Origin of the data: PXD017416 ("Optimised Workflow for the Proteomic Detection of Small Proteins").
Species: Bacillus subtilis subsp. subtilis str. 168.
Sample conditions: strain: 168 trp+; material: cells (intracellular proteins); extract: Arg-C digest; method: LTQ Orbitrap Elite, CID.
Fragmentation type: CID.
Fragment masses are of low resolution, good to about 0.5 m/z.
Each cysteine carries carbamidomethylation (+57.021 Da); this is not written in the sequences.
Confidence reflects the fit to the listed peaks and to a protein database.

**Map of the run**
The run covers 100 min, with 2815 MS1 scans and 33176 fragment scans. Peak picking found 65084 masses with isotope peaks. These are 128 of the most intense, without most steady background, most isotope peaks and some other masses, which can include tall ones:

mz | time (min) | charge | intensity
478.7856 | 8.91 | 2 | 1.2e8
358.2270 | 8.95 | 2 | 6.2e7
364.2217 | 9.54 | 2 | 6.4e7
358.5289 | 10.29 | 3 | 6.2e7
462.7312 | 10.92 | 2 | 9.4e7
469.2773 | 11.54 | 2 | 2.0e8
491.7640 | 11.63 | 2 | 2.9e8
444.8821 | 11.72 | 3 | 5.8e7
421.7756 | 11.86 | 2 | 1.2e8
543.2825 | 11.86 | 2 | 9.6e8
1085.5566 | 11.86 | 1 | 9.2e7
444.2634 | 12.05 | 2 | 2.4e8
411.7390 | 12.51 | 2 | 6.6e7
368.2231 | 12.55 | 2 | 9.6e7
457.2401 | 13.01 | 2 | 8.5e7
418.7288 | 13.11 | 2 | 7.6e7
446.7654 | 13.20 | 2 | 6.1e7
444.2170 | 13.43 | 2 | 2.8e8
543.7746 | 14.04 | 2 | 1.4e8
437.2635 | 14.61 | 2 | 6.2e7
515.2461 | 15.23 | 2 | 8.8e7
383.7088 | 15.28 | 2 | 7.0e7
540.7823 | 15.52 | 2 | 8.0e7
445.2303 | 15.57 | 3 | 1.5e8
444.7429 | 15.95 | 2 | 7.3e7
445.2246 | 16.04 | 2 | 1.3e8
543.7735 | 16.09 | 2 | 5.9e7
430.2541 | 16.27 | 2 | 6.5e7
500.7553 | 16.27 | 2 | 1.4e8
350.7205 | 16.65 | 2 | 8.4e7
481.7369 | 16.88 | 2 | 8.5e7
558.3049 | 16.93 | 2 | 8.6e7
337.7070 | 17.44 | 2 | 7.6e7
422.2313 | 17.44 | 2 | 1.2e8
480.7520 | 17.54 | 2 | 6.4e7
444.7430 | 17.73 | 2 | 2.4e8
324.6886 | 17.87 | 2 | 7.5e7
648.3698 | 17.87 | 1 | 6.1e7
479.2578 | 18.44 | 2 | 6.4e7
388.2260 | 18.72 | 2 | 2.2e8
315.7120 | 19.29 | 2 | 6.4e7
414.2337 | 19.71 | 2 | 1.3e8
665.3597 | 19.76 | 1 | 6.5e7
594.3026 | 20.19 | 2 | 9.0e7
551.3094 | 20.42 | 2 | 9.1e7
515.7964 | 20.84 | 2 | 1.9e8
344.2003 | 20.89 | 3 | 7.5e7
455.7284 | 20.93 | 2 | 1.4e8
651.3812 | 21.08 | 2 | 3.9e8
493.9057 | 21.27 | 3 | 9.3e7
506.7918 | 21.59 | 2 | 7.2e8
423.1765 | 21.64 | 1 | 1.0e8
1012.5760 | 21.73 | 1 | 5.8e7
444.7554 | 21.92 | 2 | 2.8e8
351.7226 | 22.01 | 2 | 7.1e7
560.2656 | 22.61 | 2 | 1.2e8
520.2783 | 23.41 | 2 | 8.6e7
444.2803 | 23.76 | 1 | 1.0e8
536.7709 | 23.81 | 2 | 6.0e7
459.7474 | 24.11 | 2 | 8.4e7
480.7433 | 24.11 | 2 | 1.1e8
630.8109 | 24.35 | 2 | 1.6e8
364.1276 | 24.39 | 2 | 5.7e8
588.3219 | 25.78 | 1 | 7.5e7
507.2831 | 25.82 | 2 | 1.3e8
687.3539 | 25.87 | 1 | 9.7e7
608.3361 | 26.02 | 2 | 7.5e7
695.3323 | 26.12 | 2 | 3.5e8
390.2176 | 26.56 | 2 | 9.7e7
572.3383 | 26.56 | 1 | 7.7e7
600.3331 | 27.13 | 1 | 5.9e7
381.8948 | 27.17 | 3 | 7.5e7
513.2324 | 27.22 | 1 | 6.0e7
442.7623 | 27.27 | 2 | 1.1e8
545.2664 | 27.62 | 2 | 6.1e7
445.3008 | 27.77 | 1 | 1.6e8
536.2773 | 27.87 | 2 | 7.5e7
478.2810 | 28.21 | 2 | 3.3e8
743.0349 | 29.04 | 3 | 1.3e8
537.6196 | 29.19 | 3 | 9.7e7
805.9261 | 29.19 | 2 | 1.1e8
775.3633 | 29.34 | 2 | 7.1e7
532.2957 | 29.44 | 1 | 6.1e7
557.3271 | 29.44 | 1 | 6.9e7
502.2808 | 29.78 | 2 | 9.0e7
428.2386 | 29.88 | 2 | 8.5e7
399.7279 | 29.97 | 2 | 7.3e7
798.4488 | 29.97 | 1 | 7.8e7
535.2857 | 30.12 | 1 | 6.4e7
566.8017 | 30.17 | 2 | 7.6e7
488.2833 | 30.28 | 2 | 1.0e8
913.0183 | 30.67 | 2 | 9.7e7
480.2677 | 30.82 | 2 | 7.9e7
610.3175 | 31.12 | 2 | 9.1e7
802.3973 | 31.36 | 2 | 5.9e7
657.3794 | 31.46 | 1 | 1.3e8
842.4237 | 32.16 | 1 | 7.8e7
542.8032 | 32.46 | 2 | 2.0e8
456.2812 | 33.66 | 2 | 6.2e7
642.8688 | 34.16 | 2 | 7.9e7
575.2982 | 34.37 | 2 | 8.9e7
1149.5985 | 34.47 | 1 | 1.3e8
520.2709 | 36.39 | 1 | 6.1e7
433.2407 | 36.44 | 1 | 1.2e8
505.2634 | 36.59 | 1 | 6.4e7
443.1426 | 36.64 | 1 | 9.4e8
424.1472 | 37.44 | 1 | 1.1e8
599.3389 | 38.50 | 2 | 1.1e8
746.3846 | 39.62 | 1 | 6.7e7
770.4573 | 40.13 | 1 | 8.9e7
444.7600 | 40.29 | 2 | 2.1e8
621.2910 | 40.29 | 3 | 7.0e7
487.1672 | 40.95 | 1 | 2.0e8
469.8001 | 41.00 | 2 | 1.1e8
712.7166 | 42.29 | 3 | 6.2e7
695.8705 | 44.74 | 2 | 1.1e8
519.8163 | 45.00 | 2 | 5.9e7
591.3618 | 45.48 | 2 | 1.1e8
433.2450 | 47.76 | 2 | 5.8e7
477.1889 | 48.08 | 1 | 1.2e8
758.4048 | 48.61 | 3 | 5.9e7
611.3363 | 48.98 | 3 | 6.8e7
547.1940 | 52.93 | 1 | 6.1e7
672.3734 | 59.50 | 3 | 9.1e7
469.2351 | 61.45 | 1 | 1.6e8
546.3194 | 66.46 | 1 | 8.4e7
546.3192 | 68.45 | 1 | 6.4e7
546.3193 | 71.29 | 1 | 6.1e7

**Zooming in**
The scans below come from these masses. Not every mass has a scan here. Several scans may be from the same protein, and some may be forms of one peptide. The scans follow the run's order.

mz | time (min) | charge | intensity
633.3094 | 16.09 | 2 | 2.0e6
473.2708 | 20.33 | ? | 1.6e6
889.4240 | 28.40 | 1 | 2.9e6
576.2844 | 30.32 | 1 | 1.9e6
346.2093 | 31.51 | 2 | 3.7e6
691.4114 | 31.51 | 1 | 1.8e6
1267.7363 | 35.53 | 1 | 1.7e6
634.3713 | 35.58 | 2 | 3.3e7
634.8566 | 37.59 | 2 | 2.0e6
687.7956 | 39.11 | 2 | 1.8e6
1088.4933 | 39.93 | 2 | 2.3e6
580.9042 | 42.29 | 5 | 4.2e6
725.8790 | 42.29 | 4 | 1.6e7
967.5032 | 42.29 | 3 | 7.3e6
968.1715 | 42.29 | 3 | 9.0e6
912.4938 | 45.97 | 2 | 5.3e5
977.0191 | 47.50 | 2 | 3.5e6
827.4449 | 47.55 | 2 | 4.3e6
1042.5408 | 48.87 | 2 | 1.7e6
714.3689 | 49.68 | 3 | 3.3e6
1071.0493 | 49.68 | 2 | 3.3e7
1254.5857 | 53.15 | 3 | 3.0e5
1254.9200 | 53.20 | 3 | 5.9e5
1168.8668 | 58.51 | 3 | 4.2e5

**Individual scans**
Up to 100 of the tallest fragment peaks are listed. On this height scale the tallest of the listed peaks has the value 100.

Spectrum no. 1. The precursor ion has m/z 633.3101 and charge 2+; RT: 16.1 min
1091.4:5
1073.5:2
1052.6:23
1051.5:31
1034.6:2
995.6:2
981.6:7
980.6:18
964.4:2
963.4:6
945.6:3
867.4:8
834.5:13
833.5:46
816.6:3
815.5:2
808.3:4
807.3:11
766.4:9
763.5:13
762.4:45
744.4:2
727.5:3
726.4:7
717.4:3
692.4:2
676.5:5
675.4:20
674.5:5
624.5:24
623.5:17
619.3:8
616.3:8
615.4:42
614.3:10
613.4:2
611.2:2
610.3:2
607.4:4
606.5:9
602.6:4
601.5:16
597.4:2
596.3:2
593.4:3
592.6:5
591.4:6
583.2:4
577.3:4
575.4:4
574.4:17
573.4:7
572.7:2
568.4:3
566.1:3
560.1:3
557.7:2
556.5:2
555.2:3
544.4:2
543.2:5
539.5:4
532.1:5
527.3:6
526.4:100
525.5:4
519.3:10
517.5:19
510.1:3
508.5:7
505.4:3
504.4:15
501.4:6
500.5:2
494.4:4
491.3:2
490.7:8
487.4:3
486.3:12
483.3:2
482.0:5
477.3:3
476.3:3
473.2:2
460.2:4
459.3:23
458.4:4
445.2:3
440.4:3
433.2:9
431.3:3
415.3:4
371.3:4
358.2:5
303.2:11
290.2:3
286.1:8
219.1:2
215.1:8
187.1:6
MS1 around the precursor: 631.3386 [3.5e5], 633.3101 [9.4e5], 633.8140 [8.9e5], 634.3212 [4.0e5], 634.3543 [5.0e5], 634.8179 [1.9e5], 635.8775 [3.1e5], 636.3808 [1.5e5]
Leading candidate: TIAM[Oxidation]ASTDGVQR - 99%
From: ATP synthase subunit beta (atpD, P37809)
Annotated peaks:
303.2 → y2
459.3 → y4
574.4 → y5
675.4 → y6
762.4 → y7
833.5 → y8
980.6 → y9
1051.5 → y10
526.4 → y10(2+)
215.1 → b2
433.2 → b4
504.4 → b5
591.4 → b6
692.4 → b7
807.3 → b8
744.4 → y7-H2O
517.5 → y10-H2O(2+)
415.3 → b4-H2O
486.3 → b5-H2O
1073.5 → b11-H2O
187.1 → a2
476.3 → a5
624.5 → precursor-H2O(2+)
460.2 → y4 M+1
487.4 → b5-H2O M+1
505.4 → b5 M+1
575.4 → y5 M+1
676.5 → y6 M+1
763.5 → y7 M+1
808.3 → b8 M+1
834.5 → y8 M+1
981.6 → y9 M+1
1052.6 → y10 M+1

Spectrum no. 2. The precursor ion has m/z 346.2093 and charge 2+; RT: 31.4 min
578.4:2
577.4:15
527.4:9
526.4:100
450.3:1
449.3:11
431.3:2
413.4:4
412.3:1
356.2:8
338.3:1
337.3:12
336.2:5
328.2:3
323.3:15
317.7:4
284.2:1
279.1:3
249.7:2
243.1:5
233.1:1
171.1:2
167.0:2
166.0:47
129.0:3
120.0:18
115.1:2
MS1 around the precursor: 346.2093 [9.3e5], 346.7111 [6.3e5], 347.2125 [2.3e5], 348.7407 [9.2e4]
Leading candidate: GGKIGLF - 99%
From: ATP synthase subunit beta (atpD, P37809)
Annotated peaks:
166.0 → y1
279.1 → y2
336.2 → y3
449.3 → y4
577.4 → y5
317.7 → y6(2+)
115.1 → b2
243.1 → b3
356.2 → b4
413.4 → b5
526.4 → b6
328.2 → a4
337.3 → precursor-H2O(2+)
120.0 → Imm-F
450.3 → y4 M+1
527.4 → b6 M+1
578.4 → y5 M+1

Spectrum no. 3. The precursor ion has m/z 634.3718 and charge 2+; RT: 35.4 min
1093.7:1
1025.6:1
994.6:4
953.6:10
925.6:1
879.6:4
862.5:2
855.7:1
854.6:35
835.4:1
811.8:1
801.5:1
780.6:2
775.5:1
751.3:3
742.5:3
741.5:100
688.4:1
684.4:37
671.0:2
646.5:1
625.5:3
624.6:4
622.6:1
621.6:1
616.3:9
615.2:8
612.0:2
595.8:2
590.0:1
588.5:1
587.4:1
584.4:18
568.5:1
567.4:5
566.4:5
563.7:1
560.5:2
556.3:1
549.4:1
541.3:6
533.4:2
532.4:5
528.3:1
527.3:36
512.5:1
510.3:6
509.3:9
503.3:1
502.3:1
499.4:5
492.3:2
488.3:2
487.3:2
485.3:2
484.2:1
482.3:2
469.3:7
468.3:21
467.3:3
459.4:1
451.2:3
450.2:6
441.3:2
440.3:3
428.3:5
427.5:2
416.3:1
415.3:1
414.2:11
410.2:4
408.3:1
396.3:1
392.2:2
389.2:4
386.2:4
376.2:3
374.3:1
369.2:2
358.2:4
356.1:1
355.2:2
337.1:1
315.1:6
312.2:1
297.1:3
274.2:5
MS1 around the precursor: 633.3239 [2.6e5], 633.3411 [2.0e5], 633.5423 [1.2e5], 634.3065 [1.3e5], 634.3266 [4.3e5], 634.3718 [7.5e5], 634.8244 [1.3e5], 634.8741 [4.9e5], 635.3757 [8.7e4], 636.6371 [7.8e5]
Leading candidate: VSQVLGPVVDVR - 99%
From: ATP synthase subunit beta (atpD, P37809)
Annotated peaks:
274.2 → y2
389.2 → y3
488.3 → y4
684.4 → y6
741.5 → y7
854.6 → y8
953.6 → y9
541.3 → y10(2+)
315.1 → b3
414.2 → b4
527.3 → b5
584.4 → b6
780.6 → b8
879.6 → b9
994.6 → b10
468.3 → y9-H2O(2+)
297.1 → b3-H2O
509.3 → b5-H2O
566.4 → b6-H2O
567.4 → b6-NH3
386.2 → a4
499.4 → a5
415.3 → b4 M+1
528.3 → b5 M+1
568.5 → b6-NH3 M+1
742.5 → y7 M+1
855.7 → y8 M+1

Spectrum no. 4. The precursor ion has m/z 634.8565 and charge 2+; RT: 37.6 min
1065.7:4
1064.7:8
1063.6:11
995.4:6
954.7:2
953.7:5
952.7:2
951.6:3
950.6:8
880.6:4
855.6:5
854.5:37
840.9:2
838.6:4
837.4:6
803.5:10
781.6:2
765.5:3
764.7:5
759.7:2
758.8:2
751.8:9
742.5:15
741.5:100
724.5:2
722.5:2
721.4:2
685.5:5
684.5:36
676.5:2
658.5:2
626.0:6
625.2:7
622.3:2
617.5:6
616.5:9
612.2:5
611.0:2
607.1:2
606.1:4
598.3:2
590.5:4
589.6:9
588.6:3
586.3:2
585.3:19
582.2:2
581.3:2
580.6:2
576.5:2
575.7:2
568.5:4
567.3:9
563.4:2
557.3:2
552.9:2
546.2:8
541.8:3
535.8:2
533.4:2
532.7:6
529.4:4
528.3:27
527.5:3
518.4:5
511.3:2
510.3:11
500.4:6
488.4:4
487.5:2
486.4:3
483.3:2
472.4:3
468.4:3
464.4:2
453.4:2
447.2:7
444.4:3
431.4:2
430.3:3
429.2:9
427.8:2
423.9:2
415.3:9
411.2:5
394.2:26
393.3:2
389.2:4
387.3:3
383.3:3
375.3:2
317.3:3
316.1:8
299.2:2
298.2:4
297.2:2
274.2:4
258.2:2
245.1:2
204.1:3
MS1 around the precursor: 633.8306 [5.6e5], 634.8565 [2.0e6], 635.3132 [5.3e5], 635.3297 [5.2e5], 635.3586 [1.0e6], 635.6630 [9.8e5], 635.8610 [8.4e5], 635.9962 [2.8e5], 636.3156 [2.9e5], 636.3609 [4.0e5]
Compared with scan 3, this peptide measures about 0.97 Da heavier. The peaks in common include that scan's y2, y3, y4, y6, y7, y8 and y9.
Leading candidate: VSQ[Deamidated]VLGPVVDVR - 85%
From: ATP synthase subunit beta (atpD, P37809)
Annotated peaks:
274.2 → y2
389.2 → y3
488.4 → y4
684.5 → y6
741.5 → y7
854.5 → y8
953.7 → y9
316.1 → b3
415.3 → b4
528.3 → b5
585.3 → b6
781.6 → b8
880.6 → b9
298.2 → b3-H2O
510.3 → b5-H2O
567.3 → b6-H2O
387.3 → a4
500.4 → a5
529.4 → b5 M+1
586.3 → b6 M+1
685.5 → y6 M+1
742.5 → y7 M+1
855.6 → y8 M+1
954.7 → y9 M+1

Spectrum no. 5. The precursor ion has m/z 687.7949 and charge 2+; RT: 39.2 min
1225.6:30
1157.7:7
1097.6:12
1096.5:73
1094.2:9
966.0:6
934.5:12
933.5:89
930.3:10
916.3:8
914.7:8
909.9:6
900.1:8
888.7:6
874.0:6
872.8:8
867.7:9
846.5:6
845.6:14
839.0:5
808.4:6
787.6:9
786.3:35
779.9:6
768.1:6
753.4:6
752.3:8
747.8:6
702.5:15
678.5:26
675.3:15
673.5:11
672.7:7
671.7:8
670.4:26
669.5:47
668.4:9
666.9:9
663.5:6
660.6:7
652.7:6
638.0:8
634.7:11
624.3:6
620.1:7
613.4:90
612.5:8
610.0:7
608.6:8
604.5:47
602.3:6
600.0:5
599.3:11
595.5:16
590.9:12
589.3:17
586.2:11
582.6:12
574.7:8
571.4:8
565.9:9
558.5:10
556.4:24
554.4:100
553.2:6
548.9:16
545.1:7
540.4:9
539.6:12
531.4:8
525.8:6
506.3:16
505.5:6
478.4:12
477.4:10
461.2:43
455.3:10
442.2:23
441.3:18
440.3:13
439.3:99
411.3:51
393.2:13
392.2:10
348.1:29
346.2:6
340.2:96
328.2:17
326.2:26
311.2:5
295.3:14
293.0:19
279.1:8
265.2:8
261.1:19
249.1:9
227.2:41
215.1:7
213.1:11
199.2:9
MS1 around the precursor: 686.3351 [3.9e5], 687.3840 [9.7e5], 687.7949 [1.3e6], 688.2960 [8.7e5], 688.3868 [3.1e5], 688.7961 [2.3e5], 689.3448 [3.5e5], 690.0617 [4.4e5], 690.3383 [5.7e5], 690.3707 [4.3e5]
Leading candidate: TREGNDLFYEM - 90%
From: ATP synthase subunit beta (atpD, P37809)
Annotated peaks:
279.1 → y2
442.2 → y3
589.3 → y4
786.3 → b7
933.5 → b8
1096.5 → b9
1225.6 → b10
613.4 → b10(2+)
261.1 → y2-H2O
934.5 → b8 M+1
1097.6 → b9 M+1

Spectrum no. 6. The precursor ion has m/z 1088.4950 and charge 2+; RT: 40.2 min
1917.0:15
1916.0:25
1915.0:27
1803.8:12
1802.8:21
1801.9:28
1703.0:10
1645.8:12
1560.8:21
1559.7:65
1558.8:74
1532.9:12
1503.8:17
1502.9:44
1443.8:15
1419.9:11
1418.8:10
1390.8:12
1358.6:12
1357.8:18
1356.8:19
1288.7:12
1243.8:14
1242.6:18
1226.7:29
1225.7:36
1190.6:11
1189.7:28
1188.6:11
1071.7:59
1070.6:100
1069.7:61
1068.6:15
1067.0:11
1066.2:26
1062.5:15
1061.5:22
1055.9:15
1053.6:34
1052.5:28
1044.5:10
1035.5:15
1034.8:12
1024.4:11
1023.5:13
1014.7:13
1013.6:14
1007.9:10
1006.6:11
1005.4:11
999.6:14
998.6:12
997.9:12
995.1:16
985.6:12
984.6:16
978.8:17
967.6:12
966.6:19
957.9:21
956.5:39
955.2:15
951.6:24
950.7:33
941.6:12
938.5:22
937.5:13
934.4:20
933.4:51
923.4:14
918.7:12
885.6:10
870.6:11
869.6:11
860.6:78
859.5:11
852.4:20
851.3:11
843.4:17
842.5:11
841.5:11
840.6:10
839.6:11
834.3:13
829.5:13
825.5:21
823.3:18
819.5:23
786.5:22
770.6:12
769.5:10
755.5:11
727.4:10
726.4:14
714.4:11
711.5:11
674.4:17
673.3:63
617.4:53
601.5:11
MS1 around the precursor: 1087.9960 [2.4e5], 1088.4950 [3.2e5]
Leading candidate: TREGNDLFYEMSDSGVINK picked at isotope +1 - 85%
From: ATP synthase subunit beta (atpD, P37809)
Annotated peaks:
617.4 → y6
819.5 → y8
950.7 → y9
1242.6 → y11
1502.9 → y13
673.3 → b6
786.5 → b7
933.4 → b8
1225.7 → b10
1356.8 → b11
1443.8 → b12
1558.8 → b13
1645.8 → b14
1703.0 → b15
1801.9 → b16
1915.0 → b17
769.5 → b7-NH3
674.4 → b6 M+1
934.4 → b8 M+1
951.6 → y9 M+1
1226.7 → b10 M+1
1243.8 → y11 M+1
1357.8 → b11 M+1
1503.8 → y13 M+1
1559.7 → b13 M+1
1802.8 → b16 M+1
1916.0 → b17 M+1

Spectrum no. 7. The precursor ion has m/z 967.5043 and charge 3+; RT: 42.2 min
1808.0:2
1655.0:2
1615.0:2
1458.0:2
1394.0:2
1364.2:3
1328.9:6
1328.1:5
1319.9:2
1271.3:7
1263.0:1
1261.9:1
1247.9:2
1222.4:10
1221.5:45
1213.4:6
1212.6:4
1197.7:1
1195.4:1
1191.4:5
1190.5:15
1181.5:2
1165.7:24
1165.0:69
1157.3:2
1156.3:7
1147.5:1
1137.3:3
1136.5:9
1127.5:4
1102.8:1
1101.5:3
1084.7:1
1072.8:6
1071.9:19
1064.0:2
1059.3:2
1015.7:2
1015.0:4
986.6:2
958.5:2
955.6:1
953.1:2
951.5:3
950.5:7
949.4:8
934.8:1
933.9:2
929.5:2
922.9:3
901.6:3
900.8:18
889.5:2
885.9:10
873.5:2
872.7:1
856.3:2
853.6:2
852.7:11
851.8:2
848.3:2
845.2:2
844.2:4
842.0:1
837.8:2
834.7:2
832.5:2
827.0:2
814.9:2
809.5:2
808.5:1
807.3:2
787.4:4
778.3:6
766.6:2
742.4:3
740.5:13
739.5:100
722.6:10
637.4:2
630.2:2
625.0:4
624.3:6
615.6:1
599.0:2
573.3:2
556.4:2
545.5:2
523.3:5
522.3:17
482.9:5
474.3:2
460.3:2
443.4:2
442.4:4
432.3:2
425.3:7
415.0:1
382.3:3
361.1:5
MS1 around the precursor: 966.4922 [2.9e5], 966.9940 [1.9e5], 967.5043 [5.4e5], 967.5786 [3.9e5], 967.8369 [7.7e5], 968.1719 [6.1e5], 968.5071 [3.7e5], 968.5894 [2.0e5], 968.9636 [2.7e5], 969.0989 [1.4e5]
Leading candidate: VFNVLGENIDLNEPVPADAKKDPIHR - 99%
From: ATP synthase subunit beta (atpD, P37809)
Annotated peaks:
425.3 → y3
522.3 → y4
482.9 → y8(2+)
1247.9 → y11
624.3 → y11(2+)
722.6 → y13(2+)
844.2 → y15(2+)
900.8 → y16(2+)
1071.9 → y19(2+)
1136.5 → y20(2+)
1165.0 → y21(2+)
1221.5 → y22(2+)
1328.1 → y24(2+)
885.9 → y24(3+)
361.1 → b3
460.3 → b4
1101.5 → b10
1190.5 → b22(2+)
442.4 → b4-H2O
556.4 → b5-NH3
742.4 → b7-NH3
523.3 → y4 M+1

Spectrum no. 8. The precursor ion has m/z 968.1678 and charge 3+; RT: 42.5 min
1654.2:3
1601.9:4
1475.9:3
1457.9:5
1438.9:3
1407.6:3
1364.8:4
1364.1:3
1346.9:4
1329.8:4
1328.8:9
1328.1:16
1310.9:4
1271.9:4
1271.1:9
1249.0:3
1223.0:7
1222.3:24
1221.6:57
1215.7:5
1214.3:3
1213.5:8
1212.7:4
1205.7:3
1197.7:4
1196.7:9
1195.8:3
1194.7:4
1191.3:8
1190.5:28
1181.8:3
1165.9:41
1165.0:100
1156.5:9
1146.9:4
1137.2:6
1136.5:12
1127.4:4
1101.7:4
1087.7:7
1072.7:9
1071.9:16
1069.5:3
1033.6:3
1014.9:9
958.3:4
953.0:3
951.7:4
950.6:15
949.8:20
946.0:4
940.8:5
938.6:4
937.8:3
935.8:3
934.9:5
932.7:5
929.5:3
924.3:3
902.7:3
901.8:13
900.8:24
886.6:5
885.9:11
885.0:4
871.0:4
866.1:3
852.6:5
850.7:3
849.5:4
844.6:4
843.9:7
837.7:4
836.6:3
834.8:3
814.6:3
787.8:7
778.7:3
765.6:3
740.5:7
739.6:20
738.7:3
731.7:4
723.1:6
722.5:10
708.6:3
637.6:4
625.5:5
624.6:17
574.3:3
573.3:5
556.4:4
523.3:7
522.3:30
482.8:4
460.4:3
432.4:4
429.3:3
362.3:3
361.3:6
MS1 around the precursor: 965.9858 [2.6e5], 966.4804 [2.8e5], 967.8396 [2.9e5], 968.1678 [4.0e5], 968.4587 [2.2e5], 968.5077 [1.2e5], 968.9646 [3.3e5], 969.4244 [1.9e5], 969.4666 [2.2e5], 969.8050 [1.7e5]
Leading candidate: VFNVLGEN[Deamidated]IDLNEPVPADAKKDPIHR picked at isotope +1 - 70% or VFN[Deamidated]VLGENIDLN[Deamidated]EPVPADAKKDPIHR - 10%
From: ATP synthase subunit beta (atpD, P37809)
Annotated peaks for the first candidate:
522.3 → y4
765.6 → y6
624.6 → y11(2+)
722.5 → y13(2+)
843.9 → y15(2+)
900.8 → y16(2+)
1014.9 → y18(2+)
1071.9 → y19(2+)
1136.5 → y20(2+)
1165.0 → y21(2+)
1221.6 → y22(2+)
1271.1 → y23(2+)
1328.1 → y24(2+)
885.9 → y24(3+)
460.4 → b4
573.3 → b5
1215.7 → b11
1190.5 → b22(2+)
1156.5 → y21-H2O(2+) or y21-NH3(2+)
523.3 → y4 M+1

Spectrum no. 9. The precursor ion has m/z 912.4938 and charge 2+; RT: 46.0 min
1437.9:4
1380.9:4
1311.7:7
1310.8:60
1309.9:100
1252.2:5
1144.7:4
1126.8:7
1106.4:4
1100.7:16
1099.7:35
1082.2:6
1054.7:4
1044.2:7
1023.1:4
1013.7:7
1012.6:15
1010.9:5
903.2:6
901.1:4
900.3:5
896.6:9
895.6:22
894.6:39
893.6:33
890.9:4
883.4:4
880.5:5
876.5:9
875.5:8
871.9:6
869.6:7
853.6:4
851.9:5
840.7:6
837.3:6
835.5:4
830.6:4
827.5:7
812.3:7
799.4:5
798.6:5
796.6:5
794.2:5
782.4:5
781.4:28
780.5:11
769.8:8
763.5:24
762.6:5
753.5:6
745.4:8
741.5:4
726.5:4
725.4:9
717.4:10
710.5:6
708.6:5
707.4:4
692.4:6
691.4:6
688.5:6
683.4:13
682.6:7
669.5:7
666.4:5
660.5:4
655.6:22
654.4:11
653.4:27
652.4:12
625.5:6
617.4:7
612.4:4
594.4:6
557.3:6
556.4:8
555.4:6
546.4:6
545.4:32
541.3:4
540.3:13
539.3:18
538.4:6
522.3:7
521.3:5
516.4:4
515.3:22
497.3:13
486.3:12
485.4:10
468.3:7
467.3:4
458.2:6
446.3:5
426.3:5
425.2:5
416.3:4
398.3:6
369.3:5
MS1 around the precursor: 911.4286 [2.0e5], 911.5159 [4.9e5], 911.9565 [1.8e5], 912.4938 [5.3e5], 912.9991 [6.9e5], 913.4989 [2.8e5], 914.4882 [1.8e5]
Leading candidate: AVDTGAPISVPVGDVTLGR - 99%
From: ATP synthase subunit beta (atpD, P37809)
Annotated peaks:
446.3 → y4
545.4 → y5
660.5 → y6
717.4 → y7
1012.6 → y10
1099.7 → y11
1309.9 → y13
655.6 → y13(2+)
1380.9 → y14
1437.9 → y15
515.3 → b6
612.4 → b7
725.4 → b8
798.6 → y8-H2O
369.3 → b4-H2O
497.3 → b6-H2O
594.4 → b7-H2O
707.4 → b8-H2O
893.6 → b10-H2O
416.3 → a5
516.4 → b6 M+1
546.4 → y5 M+1
726.5 → b8 M+1
1013.7 → y10 M+1
1100.7 → y11 M+1
1310.8 → y13 M+1

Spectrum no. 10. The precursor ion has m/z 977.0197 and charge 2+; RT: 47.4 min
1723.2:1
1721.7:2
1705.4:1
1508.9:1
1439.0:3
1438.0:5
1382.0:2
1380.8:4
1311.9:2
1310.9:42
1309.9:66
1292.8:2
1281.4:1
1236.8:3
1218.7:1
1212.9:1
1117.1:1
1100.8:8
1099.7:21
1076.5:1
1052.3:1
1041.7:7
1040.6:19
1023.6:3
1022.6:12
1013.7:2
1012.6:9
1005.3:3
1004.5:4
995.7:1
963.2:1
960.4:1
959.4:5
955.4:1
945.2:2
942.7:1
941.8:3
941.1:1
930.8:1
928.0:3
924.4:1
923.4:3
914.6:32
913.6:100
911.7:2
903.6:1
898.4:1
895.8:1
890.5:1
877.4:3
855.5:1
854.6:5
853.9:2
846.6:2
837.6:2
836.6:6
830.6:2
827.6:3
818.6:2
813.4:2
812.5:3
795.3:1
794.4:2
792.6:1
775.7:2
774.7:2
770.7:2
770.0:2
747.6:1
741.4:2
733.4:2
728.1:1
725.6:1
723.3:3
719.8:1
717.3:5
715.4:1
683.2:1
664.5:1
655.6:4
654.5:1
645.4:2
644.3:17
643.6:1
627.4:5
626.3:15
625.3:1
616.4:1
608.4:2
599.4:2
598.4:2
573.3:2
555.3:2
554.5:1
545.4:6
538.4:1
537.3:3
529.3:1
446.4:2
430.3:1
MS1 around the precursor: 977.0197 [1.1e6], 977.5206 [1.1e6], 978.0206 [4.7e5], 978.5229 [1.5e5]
Relative to scan 9, the neutral mass is about 129.05 Da heavier. Recurring here: that scan's y5, y7, y10, y11, y13, y13(2+), y14 and y15. Shifted by that mass: scan 9's b6 to 644.3 (b7 here), b8 to 854.6 (b9 here).
Leading candidate: EAVDTGAPISVPVGDVTLGR - 99%
From: ATP synthase subunit beta (atpD, P37809)
Annotated peaks:
446.4 → y4
545.4 → y5
717.3 → y7
913.6 → y9
1012.6 → y10
1099.7 → y11
1309.9 → y13
655.6 → y13(2+)
1380.8 → y14
1438.0 → y15
770.0 → y16(2+)
827.6 → y17(2+)
644.3 → b7
854.6 → b9
1040.6 → b11
1236.8 → b13
555.3 → b6-H2O
626.3 → b7-H2O
723.3 → b8-H2O
836.6 → b9-H2O
923.4 → b10-H2O
1022.6 → b11-H2O
645.4 → b7 M+1
837.6 → b9-H2O M+1
855.5 → b9 M+1
914.6 → y9 M+1
924.4 → b10-H2O M+1
1013.7 → y10 M+1
1041.7 → b11 M+1
1100.8 → y11 M+1
1310.9 → y13 M+1
1382.0 → y14 M+1
1439.0 → y15 M+1

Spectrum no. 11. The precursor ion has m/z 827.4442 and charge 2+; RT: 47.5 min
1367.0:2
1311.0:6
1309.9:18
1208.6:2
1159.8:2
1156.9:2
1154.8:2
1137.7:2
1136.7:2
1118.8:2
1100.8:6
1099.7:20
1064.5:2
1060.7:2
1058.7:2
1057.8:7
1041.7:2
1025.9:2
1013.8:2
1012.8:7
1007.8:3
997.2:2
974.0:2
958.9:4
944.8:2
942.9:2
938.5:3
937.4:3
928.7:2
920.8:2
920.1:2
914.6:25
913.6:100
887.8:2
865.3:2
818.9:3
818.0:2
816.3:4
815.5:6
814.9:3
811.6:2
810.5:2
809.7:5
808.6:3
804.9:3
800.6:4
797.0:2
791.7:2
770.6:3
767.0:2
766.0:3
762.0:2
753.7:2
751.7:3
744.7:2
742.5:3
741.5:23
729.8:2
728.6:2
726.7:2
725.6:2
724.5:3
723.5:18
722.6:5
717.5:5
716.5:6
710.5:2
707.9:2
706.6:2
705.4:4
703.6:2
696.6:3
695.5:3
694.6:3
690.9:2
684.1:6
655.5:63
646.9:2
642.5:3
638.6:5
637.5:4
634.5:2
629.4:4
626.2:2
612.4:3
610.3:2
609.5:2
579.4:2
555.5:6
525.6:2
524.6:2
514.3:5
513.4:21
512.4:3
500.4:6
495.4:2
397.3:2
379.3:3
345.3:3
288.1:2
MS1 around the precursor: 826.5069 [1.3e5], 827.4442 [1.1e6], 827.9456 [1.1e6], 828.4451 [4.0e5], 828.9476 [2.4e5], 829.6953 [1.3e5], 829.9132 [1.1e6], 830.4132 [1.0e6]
Relative to scan 9, this peptide measures about 170.10 Da lighter. Recurring here: that scan's y10, y11 and y13(2+). Shifted by that mass: that scan's b8 to 555.5 (b6 here).
Leading candidate: DTGAPISVPVGDVTLGR - 99%
From: ATP synthase subunit beta (atpD, P37809)
Annotated peaks:
913.6 → y9
1012.8 → y10
1099.7 → y11
655.5 → y13(2+)
555.5 → b6
741.5 → b8
723.5 → b8-H2O
1309.9 → y13 or b14
724.5 → b8-H2O M+1
742.5 → b8 M+1
914.6 → y9 M+1
1013.8 → y10 M+1
1100.8 → y11 M+1

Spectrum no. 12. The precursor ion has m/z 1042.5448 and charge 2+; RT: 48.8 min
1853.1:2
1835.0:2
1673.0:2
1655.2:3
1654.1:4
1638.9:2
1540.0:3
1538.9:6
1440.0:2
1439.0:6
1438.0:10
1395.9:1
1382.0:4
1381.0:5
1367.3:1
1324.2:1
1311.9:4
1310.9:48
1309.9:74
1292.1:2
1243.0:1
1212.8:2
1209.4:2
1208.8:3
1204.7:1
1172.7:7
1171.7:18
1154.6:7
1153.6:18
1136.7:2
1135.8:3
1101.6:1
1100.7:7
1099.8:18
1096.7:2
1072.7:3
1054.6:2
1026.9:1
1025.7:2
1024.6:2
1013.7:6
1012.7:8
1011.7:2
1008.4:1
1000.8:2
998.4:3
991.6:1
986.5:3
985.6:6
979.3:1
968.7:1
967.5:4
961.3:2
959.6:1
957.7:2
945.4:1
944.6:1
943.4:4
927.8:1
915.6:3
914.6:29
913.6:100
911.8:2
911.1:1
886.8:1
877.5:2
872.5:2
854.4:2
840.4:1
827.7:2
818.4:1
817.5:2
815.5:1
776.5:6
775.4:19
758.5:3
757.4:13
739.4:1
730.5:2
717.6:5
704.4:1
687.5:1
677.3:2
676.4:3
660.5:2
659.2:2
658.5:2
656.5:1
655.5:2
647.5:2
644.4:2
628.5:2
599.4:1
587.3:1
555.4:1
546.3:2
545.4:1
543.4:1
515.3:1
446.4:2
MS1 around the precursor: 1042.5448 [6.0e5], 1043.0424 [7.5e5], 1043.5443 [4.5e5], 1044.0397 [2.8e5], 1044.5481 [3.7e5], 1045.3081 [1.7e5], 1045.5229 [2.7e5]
Compared with scan 10, this peptide measures about 131.05 Da heavier. The peaks in common include that scan's y7, y9, y10, y11, y13, y14, y15 and y17(2+). Shifted by that mass: that scan's b7 to 775.4 (b8 here), b9 to 985.6 (b10 here), b11 to 1171.7 (b12 here).
Leading candidate: MEAVDTGAPISVPVGDVTLGR - 99%
From: ATP synthase subunit beta (atpD, P37809)
Annotated peaks:
717.6 → y7
913.6 → y9
1012.7 → y10
1099.8 → y11
1309.9 → y13
1381.0 → y14
1438.0 → y15
1538.9 → y16
1654.1 → y17
827.7 → y17(2+)
546.3 → b5
647.5 → b6
775.4 → b8
872.5 → b9
985.6 → b10
1072.7 → b11
1171.7 → b12
757.4 → b8-H2O
967.5 → b10-H2O
1153.6 → b12-H2O
676.4 → a7
758.5 → b8-H2O M+1
776.5 → b8 M+1
914.6 → y9 M+1
968.7 → b10-H2O M+1
986.5 → b10 M+1
1013.7 → y10 M+1
1100.7 → y11 M+1
1154.6 → b12-H2O M+1
1172.7 → b12 M+1
1310.9 → y13 M+1
1382.0 → y14 M+1
1439.0 → y15 M+1
1655.2 → y17 M+1

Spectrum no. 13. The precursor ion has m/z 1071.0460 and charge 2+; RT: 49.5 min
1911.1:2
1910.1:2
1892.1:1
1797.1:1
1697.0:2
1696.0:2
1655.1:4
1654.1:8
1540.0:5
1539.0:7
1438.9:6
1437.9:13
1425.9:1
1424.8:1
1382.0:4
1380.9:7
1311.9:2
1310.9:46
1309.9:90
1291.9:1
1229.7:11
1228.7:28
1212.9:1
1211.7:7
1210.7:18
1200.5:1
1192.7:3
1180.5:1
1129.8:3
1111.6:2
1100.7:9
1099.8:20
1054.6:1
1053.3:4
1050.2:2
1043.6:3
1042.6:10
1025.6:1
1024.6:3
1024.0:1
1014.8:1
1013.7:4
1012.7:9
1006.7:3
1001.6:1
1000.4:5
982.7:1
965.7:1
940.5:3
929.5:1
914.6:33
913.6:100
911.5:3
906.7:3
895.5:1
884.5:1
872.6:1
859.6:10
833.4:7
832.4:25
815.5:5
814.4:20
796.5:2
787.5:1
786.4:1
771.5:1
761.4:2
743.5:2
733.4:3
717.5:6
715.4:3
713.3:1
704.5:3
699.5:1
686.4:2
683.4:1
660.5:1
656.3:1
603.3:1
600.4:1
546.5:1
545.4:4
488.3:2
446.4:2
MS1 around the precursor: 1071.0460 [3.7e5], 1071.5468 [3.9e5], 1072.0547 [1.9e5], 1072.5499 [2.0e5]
Relative to scan 12, the neutral mass is about 57.00 Da heavier. The peaks in common include that scan's y9, y10, y11, y13, y14, y15, y16 and y17. Shifted by that mass: scan 12's b6 to 704.5 (b7 here), b8 to 832.4 (b9 here), b10 to 1042.6 (b11 here), b11 to 1129.8 (b12 here), b12 to 1228.7 (b13 here).
Leading candidate: GMEAVDTGAPISVPVGDVTLGR - 99%
From: ATP synthase subunit beta (atpD, P37809)
Annotated peaks:
446.4 → y4
545.4 → y5
660.5 → y6
717.5 → y7
913.6 → y9
1012.7 → y10
1099.8 → y11
1309.9 → y13
1380.9 → y14
1437.9 → y15
1539.0 → y16
1654.1 → y17
704.5 → b7
761.4 → b8
832.4 → b9
1042.6 → b11
1129.8 → b12
1228.7 → b13
1424.8 → b15
1696.0 → b18
1910.1 → b20
814.4 → b9-H2O
911.5 → b10-H2O
1024.6 → b11-H2O
1210.7 → b13-H2O
733.4 → a8
546.5 → y5 M+1
833.4 → b9 M+1
914.6 → y9 M+1
1013.7 → y10 M+1
1025.6 → b11-H2O M+1
1043.6 → b11 M+1
1100.7 → y11 M+1
1229.7 → b13 M+1
1310.9 → y13 M+1
1382.0 → y14 M+1
1425.9 → b15 M+1
1438.9 → y15 M+1
1540.0 → y16 M+1
1655.1 → y17 M+1
1697.0 → b18 M+1
1911.1 → b20 M+1

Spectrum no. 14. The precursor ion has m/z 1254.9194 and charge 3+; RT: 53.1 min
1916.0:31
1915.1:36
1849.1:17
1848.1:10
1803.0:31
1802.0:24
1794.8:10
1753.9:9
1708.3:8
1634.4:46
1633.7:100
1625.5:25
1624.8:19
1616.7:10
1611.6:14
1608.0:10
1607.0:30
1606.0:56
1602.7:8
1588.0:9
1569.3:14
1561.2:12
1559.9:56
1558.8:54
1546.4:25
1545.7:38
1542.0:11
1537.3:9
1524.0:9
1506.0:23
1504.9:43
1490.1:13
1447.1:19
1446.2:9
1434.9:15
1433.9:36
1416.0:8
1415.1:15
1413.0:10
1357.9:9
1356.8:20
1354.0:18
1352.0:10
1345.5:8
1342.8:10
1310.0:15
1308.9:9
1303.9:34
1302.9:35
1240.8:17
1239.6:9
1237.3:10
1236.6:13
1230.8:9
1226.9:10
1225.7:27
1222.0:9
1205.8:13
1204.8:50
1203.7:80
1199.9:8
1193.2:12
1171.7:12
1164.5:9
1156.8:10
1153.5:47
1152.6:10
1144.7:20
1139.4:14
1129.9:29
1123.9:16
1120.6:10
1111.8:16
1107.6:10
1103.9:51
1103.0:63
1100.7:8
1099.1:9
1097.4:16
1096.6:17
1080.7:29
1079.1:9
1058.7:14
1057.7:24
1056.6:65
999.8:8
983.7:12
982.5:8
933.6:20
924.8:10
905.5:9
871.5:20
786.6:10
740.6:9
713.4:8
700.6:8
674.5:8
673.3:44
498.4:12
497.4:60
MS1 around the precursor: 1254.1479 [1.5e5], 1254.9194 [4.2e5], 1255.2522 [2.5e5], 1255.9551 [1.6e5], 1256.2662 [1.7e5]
Leading candidate: TREGNDLFYEMSDSGVINKTAMVFGQMNEPPGAR picked at isotope +1 - 65% or TREGNDLFYEMSDSGVIN[Deamidated]KTAMVFGQMNEPPGAR - 30%
From: ATP synthase subunit beta (atpD, P37809)
Annotated peaks for the first candidate:
497.4 → y5
740.6 → y7
871.5 → y8
1056.6 → y10
1203.7 → y11
1302.9 → y12
1433.9 → y13
1504.9 → y14
1606.0 → y15
1848.1 → y17
924.8 → y17(2+)
1103.0 → y21(2+)
1545.7 → y28(2+)
673.3 → b6
786.6 → b7
933.6 → b8
1096.6 → b9
1225.7 → b10
1356.8 → b11
1558.8 → b13
1802.0 → b16
1915.1 → b17
1079.1 → b19(2+)
1129.9 → b20(2+)
1230.8 → b22(2+)
1354.0 → b24(2+)
1446.2 → b26(2+)
1633.7 → b29(2+)
1794.8 → b33(2+)
982.5 → y9-NH3
700.6 → y20-H2O(3+)
713.4 → b12-H2O(2+)
1345.5 → b24-NH3(2+)
498.4 → y5 M+1
674.5 → b6 M+1
1057.7 → y10 M+1
1204.8 → y11 M+1
1226.9 → b10 M+1
1303.9 → y12 M+1
1357.9 → b11 M+1
1434.9 → y13 M+1
1506.0 → y14 M+1
1559.9 → b13 M+1
1607.0 → y15 M+1
1803.0 → b16 M+1
1916.0 → b17 M+1

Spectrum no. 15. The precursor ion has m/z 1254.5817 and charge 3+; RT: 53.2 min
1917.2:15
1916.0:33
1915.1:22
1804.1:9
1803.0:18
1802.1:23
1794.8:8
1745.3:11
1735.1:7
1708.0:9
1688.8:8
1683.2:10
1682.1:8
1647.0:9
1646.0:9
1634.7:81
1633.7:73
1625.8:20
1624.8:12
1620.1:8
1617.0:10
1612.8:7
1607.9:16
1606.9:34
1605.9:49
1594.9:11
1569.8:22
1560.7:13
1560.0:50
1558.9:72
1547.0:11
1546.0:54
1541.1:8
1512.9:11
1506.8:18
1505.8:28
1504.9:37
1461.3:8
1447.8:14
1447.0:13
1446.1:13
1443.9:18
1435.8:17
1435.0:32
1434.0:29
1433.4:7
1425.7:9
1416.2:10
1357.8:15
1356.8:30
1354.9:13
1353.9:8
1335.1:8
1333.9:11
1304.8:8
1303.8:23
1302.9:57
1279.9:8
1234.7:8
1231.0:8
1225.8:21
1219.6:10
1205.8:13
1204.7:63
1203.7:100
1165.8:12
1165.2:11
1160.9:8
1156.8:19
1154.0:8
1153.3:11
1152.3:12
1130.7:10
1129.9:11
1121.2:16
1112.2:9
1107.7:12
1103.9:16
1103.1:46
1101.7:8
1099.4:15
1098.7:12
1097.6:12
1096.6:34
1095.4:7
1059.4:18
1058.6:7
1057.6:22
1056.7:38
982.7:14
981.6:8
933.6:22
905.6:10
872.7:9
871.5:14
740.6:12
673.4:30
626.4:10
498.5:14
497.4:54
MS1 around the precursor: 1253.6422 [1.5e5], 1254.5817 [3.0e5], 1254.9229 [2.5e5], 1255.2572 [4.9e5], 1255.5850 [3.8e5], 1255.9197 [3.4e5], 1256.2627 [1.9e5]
Against scan 5, this peptide measures about 2387.15 Da heavier. Shared peaks include that scan's b8, b9 and b10.
Leading candidate: TREGNDLFYEMSDSGVINKTAMVFGQMNEPPGAR - 99%
From: ATP synthase subunit beta (atpD, P37809)
Annotated peaks:
497.4 → y5
626.4 → y6
740.6 → y7
871.5 → y8
1056.7 → y10
1203.7 → y11
1302.9 → y12
1504.9 → y14
1605.9 → y15
1059.4 → y20(2+)
1333.9 → y25(2+)
1688.8 → y31(2+)
673.4 → b6
933.6 → b8
1096.6 → b9
1225.8 → b10
1356.8 → b11
1443.9 → b12
1558.9 → b13
1646.0 → b14
1802.1 → b16
1915.1 → b17
1129.9 → b20(2+)
1165.2 → b21(2+)
1231.0 → b22(2+)
1353.9 → b24(2+)
1682.1 → b30(2+)
1425.7 → b12-H2O
905.6 → a8
498.5 → y5 M+1
872.7 → y8 M+1
1057.6 → y10 M+1
1097.6 → b9 M+1
1204.7 → y11 M+1
1303.8 → y12 M+1
1357.8 → b11 M+1
1505.8 → y14 M+1
1560.0 → b13 M+1
1606.9 → y15 M+1
1647.0 → b14 M+1
1803.0 → b16 M+1
1916.0 → b17 M+1

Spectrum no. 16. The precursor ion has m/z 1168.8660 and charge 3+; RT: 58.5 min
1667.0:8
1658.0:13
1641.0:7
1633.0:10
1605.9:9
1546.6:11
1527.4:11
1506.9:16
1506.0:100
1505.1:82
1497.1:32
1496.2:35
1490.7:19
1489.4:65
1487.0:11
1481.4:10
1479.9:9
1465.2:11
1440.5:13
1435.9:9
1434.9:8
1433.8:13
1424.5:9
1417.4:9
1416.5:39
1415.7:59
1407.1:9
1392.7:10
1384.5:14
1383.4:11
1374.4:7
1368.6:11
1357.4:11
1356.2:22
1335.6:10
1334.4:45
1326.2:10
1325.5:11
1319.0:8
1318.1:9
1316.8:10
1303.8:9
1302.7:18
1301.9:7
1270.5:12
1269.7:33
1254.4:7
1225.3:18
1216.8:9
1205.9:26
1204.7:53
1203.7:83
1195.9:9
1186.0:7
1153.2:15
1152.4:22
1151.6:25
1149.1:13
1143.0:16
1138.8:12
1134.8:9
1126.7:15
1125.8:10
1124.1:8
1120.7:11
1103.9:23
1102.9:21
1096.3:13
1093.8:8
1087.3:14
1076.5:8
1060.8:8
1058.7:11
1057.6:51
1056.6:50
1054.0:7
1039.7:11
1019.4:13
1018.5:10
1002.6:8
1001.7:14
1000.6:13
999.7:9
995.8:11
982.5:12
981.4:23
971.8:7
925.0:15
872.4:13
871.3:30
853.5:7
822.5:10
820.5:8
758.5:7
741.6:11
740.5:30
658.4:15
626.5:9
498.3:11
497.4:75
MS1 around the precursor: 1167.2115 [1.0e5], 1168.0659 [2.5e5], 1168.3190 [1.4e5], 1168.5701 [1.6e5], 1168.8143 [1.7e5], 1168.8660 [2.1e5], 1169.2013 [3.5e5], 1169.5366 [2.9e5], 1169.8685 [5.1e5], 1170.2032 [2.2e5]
Compared with scan 15, the neutral mass is about 257.15 Da lighter. Shared peaks include that scan's y5, y6, y7, y8, y10, y12 and y15. Shifted by that mass, divided by the ion's charge: that scan's b24(2+) to 1225.3 (b22(2+) here).
Leading candidate: EGNDLFYEMSDSGVINKTAMVFGQMNEPPGAR - 99%
From: ATP synthase subunit beta (atpD, P37809)
Annotated peaks:
497.4 → y5
626.5 → y6
740.5 → y7
871.3 → y8
999.7 → y9
1056.6 → y10
1302.7 → y12
1433.8 → y13
1605.9 → y15
1102.9 → y21(2+)
1225.3 → b22(2+)
1383.4 → b25(2+)
1440.5 → b26(2+)
1505.1 → b27(2+)
853.5 → y8-H2O
658.4 → b6-H2O
822.5 → b7-NH3
1641.0 → b15-NH3
1374.4 → b25-H2O(2+)
981.4 → y18(2+) or y9-H2O
1203.7 → y11 or y23(2+)
498.3 → y5 M+1
741.6 → y7 M+1
872.4 → y8 M+1
1303.8 → y12 M+1
1434.9 → y13 M+1

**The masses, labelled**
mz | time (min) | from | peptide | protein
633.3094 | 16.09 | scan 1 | TIAM[Oxidation]ASTDGVQR | atpD
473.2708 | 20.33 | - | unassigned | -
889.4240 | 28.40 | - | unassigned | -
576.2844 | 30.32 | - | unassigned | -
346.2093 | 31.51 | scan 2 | GGKIGLF | atpD
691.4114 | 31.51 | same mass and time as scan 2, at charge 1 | GGKIGLF | atpD
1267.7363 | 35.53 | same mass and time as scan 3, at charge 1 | VSQVLGPVVDVR | atpD
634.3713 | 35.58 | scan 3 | VSQVLGPVVDVR | atpD
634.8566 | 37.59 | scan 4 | VSQ[Deamidated]VLGPVVDVR | atpD
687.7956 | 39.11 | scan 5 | TREGNDLFYEM | atpD
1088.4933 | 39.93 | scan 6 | TREGNDLFYEMSDSGVINK picked at isotope +1 | atpD
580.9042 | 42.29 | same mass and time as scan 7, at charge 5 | VFNVLGENIDLNEPVPADAKKDPIHR | atpD
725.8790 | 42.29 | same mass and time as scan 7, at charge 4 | VFNVLGENIDLNEPVPADAKKDPIHR | atpD
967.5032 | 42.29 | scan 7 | VFNVLGENIDLNEPVPADAKKDPIHR | atpD
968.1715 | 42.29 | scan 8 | VFNVLGEN[Deamidated]IDLNEPVPADAKKDPIHR picked at isotope +1 (modification uncertain) | atpD
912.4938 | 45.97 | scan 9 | AVDTGAPISVPVGDVTLGR | atpD
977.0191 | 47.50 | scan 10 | EAVDTGAPISVPVGDVTLGR | atpD
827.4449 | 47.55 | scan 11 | DTGAPISVPVGDVTLGR | atpD
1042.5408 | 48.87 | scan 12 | MEAVDTGAPISVPVGDVTLGR | atpD
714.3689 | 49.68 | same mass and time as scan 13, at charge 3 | GMEAVDTGAPISVPVGDVTLGR | atpD
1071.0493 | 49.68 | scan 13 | GMEAVDTGAPISVPVGDVTLGR | atpD
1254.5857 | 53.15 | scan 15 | TREGNDLFYEMSDSGVINKTAMVFGQMNEPPGAR | atpD
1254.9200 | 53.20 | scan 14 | TREGNDLFYEMSDSGVINKTAMVFGQMNEPPGAR picked at isotope +1 (uncertain) | atpD
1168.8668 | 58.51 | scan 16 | EGNDLFYEMSDSGVINKTAMVFGQMNEPPGAR | atpD

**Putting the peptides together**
- Scans 1, 2, 3, 4, 5, 6, 7, 8, 9, 10, 11, 12, 13, 14, 15 and 16: 13 peptides of ATP synthase subunit beta (atpD, P37809). These scans cover residues 6-17, 61-120, 151-157 and 192-225 of its 473 residues.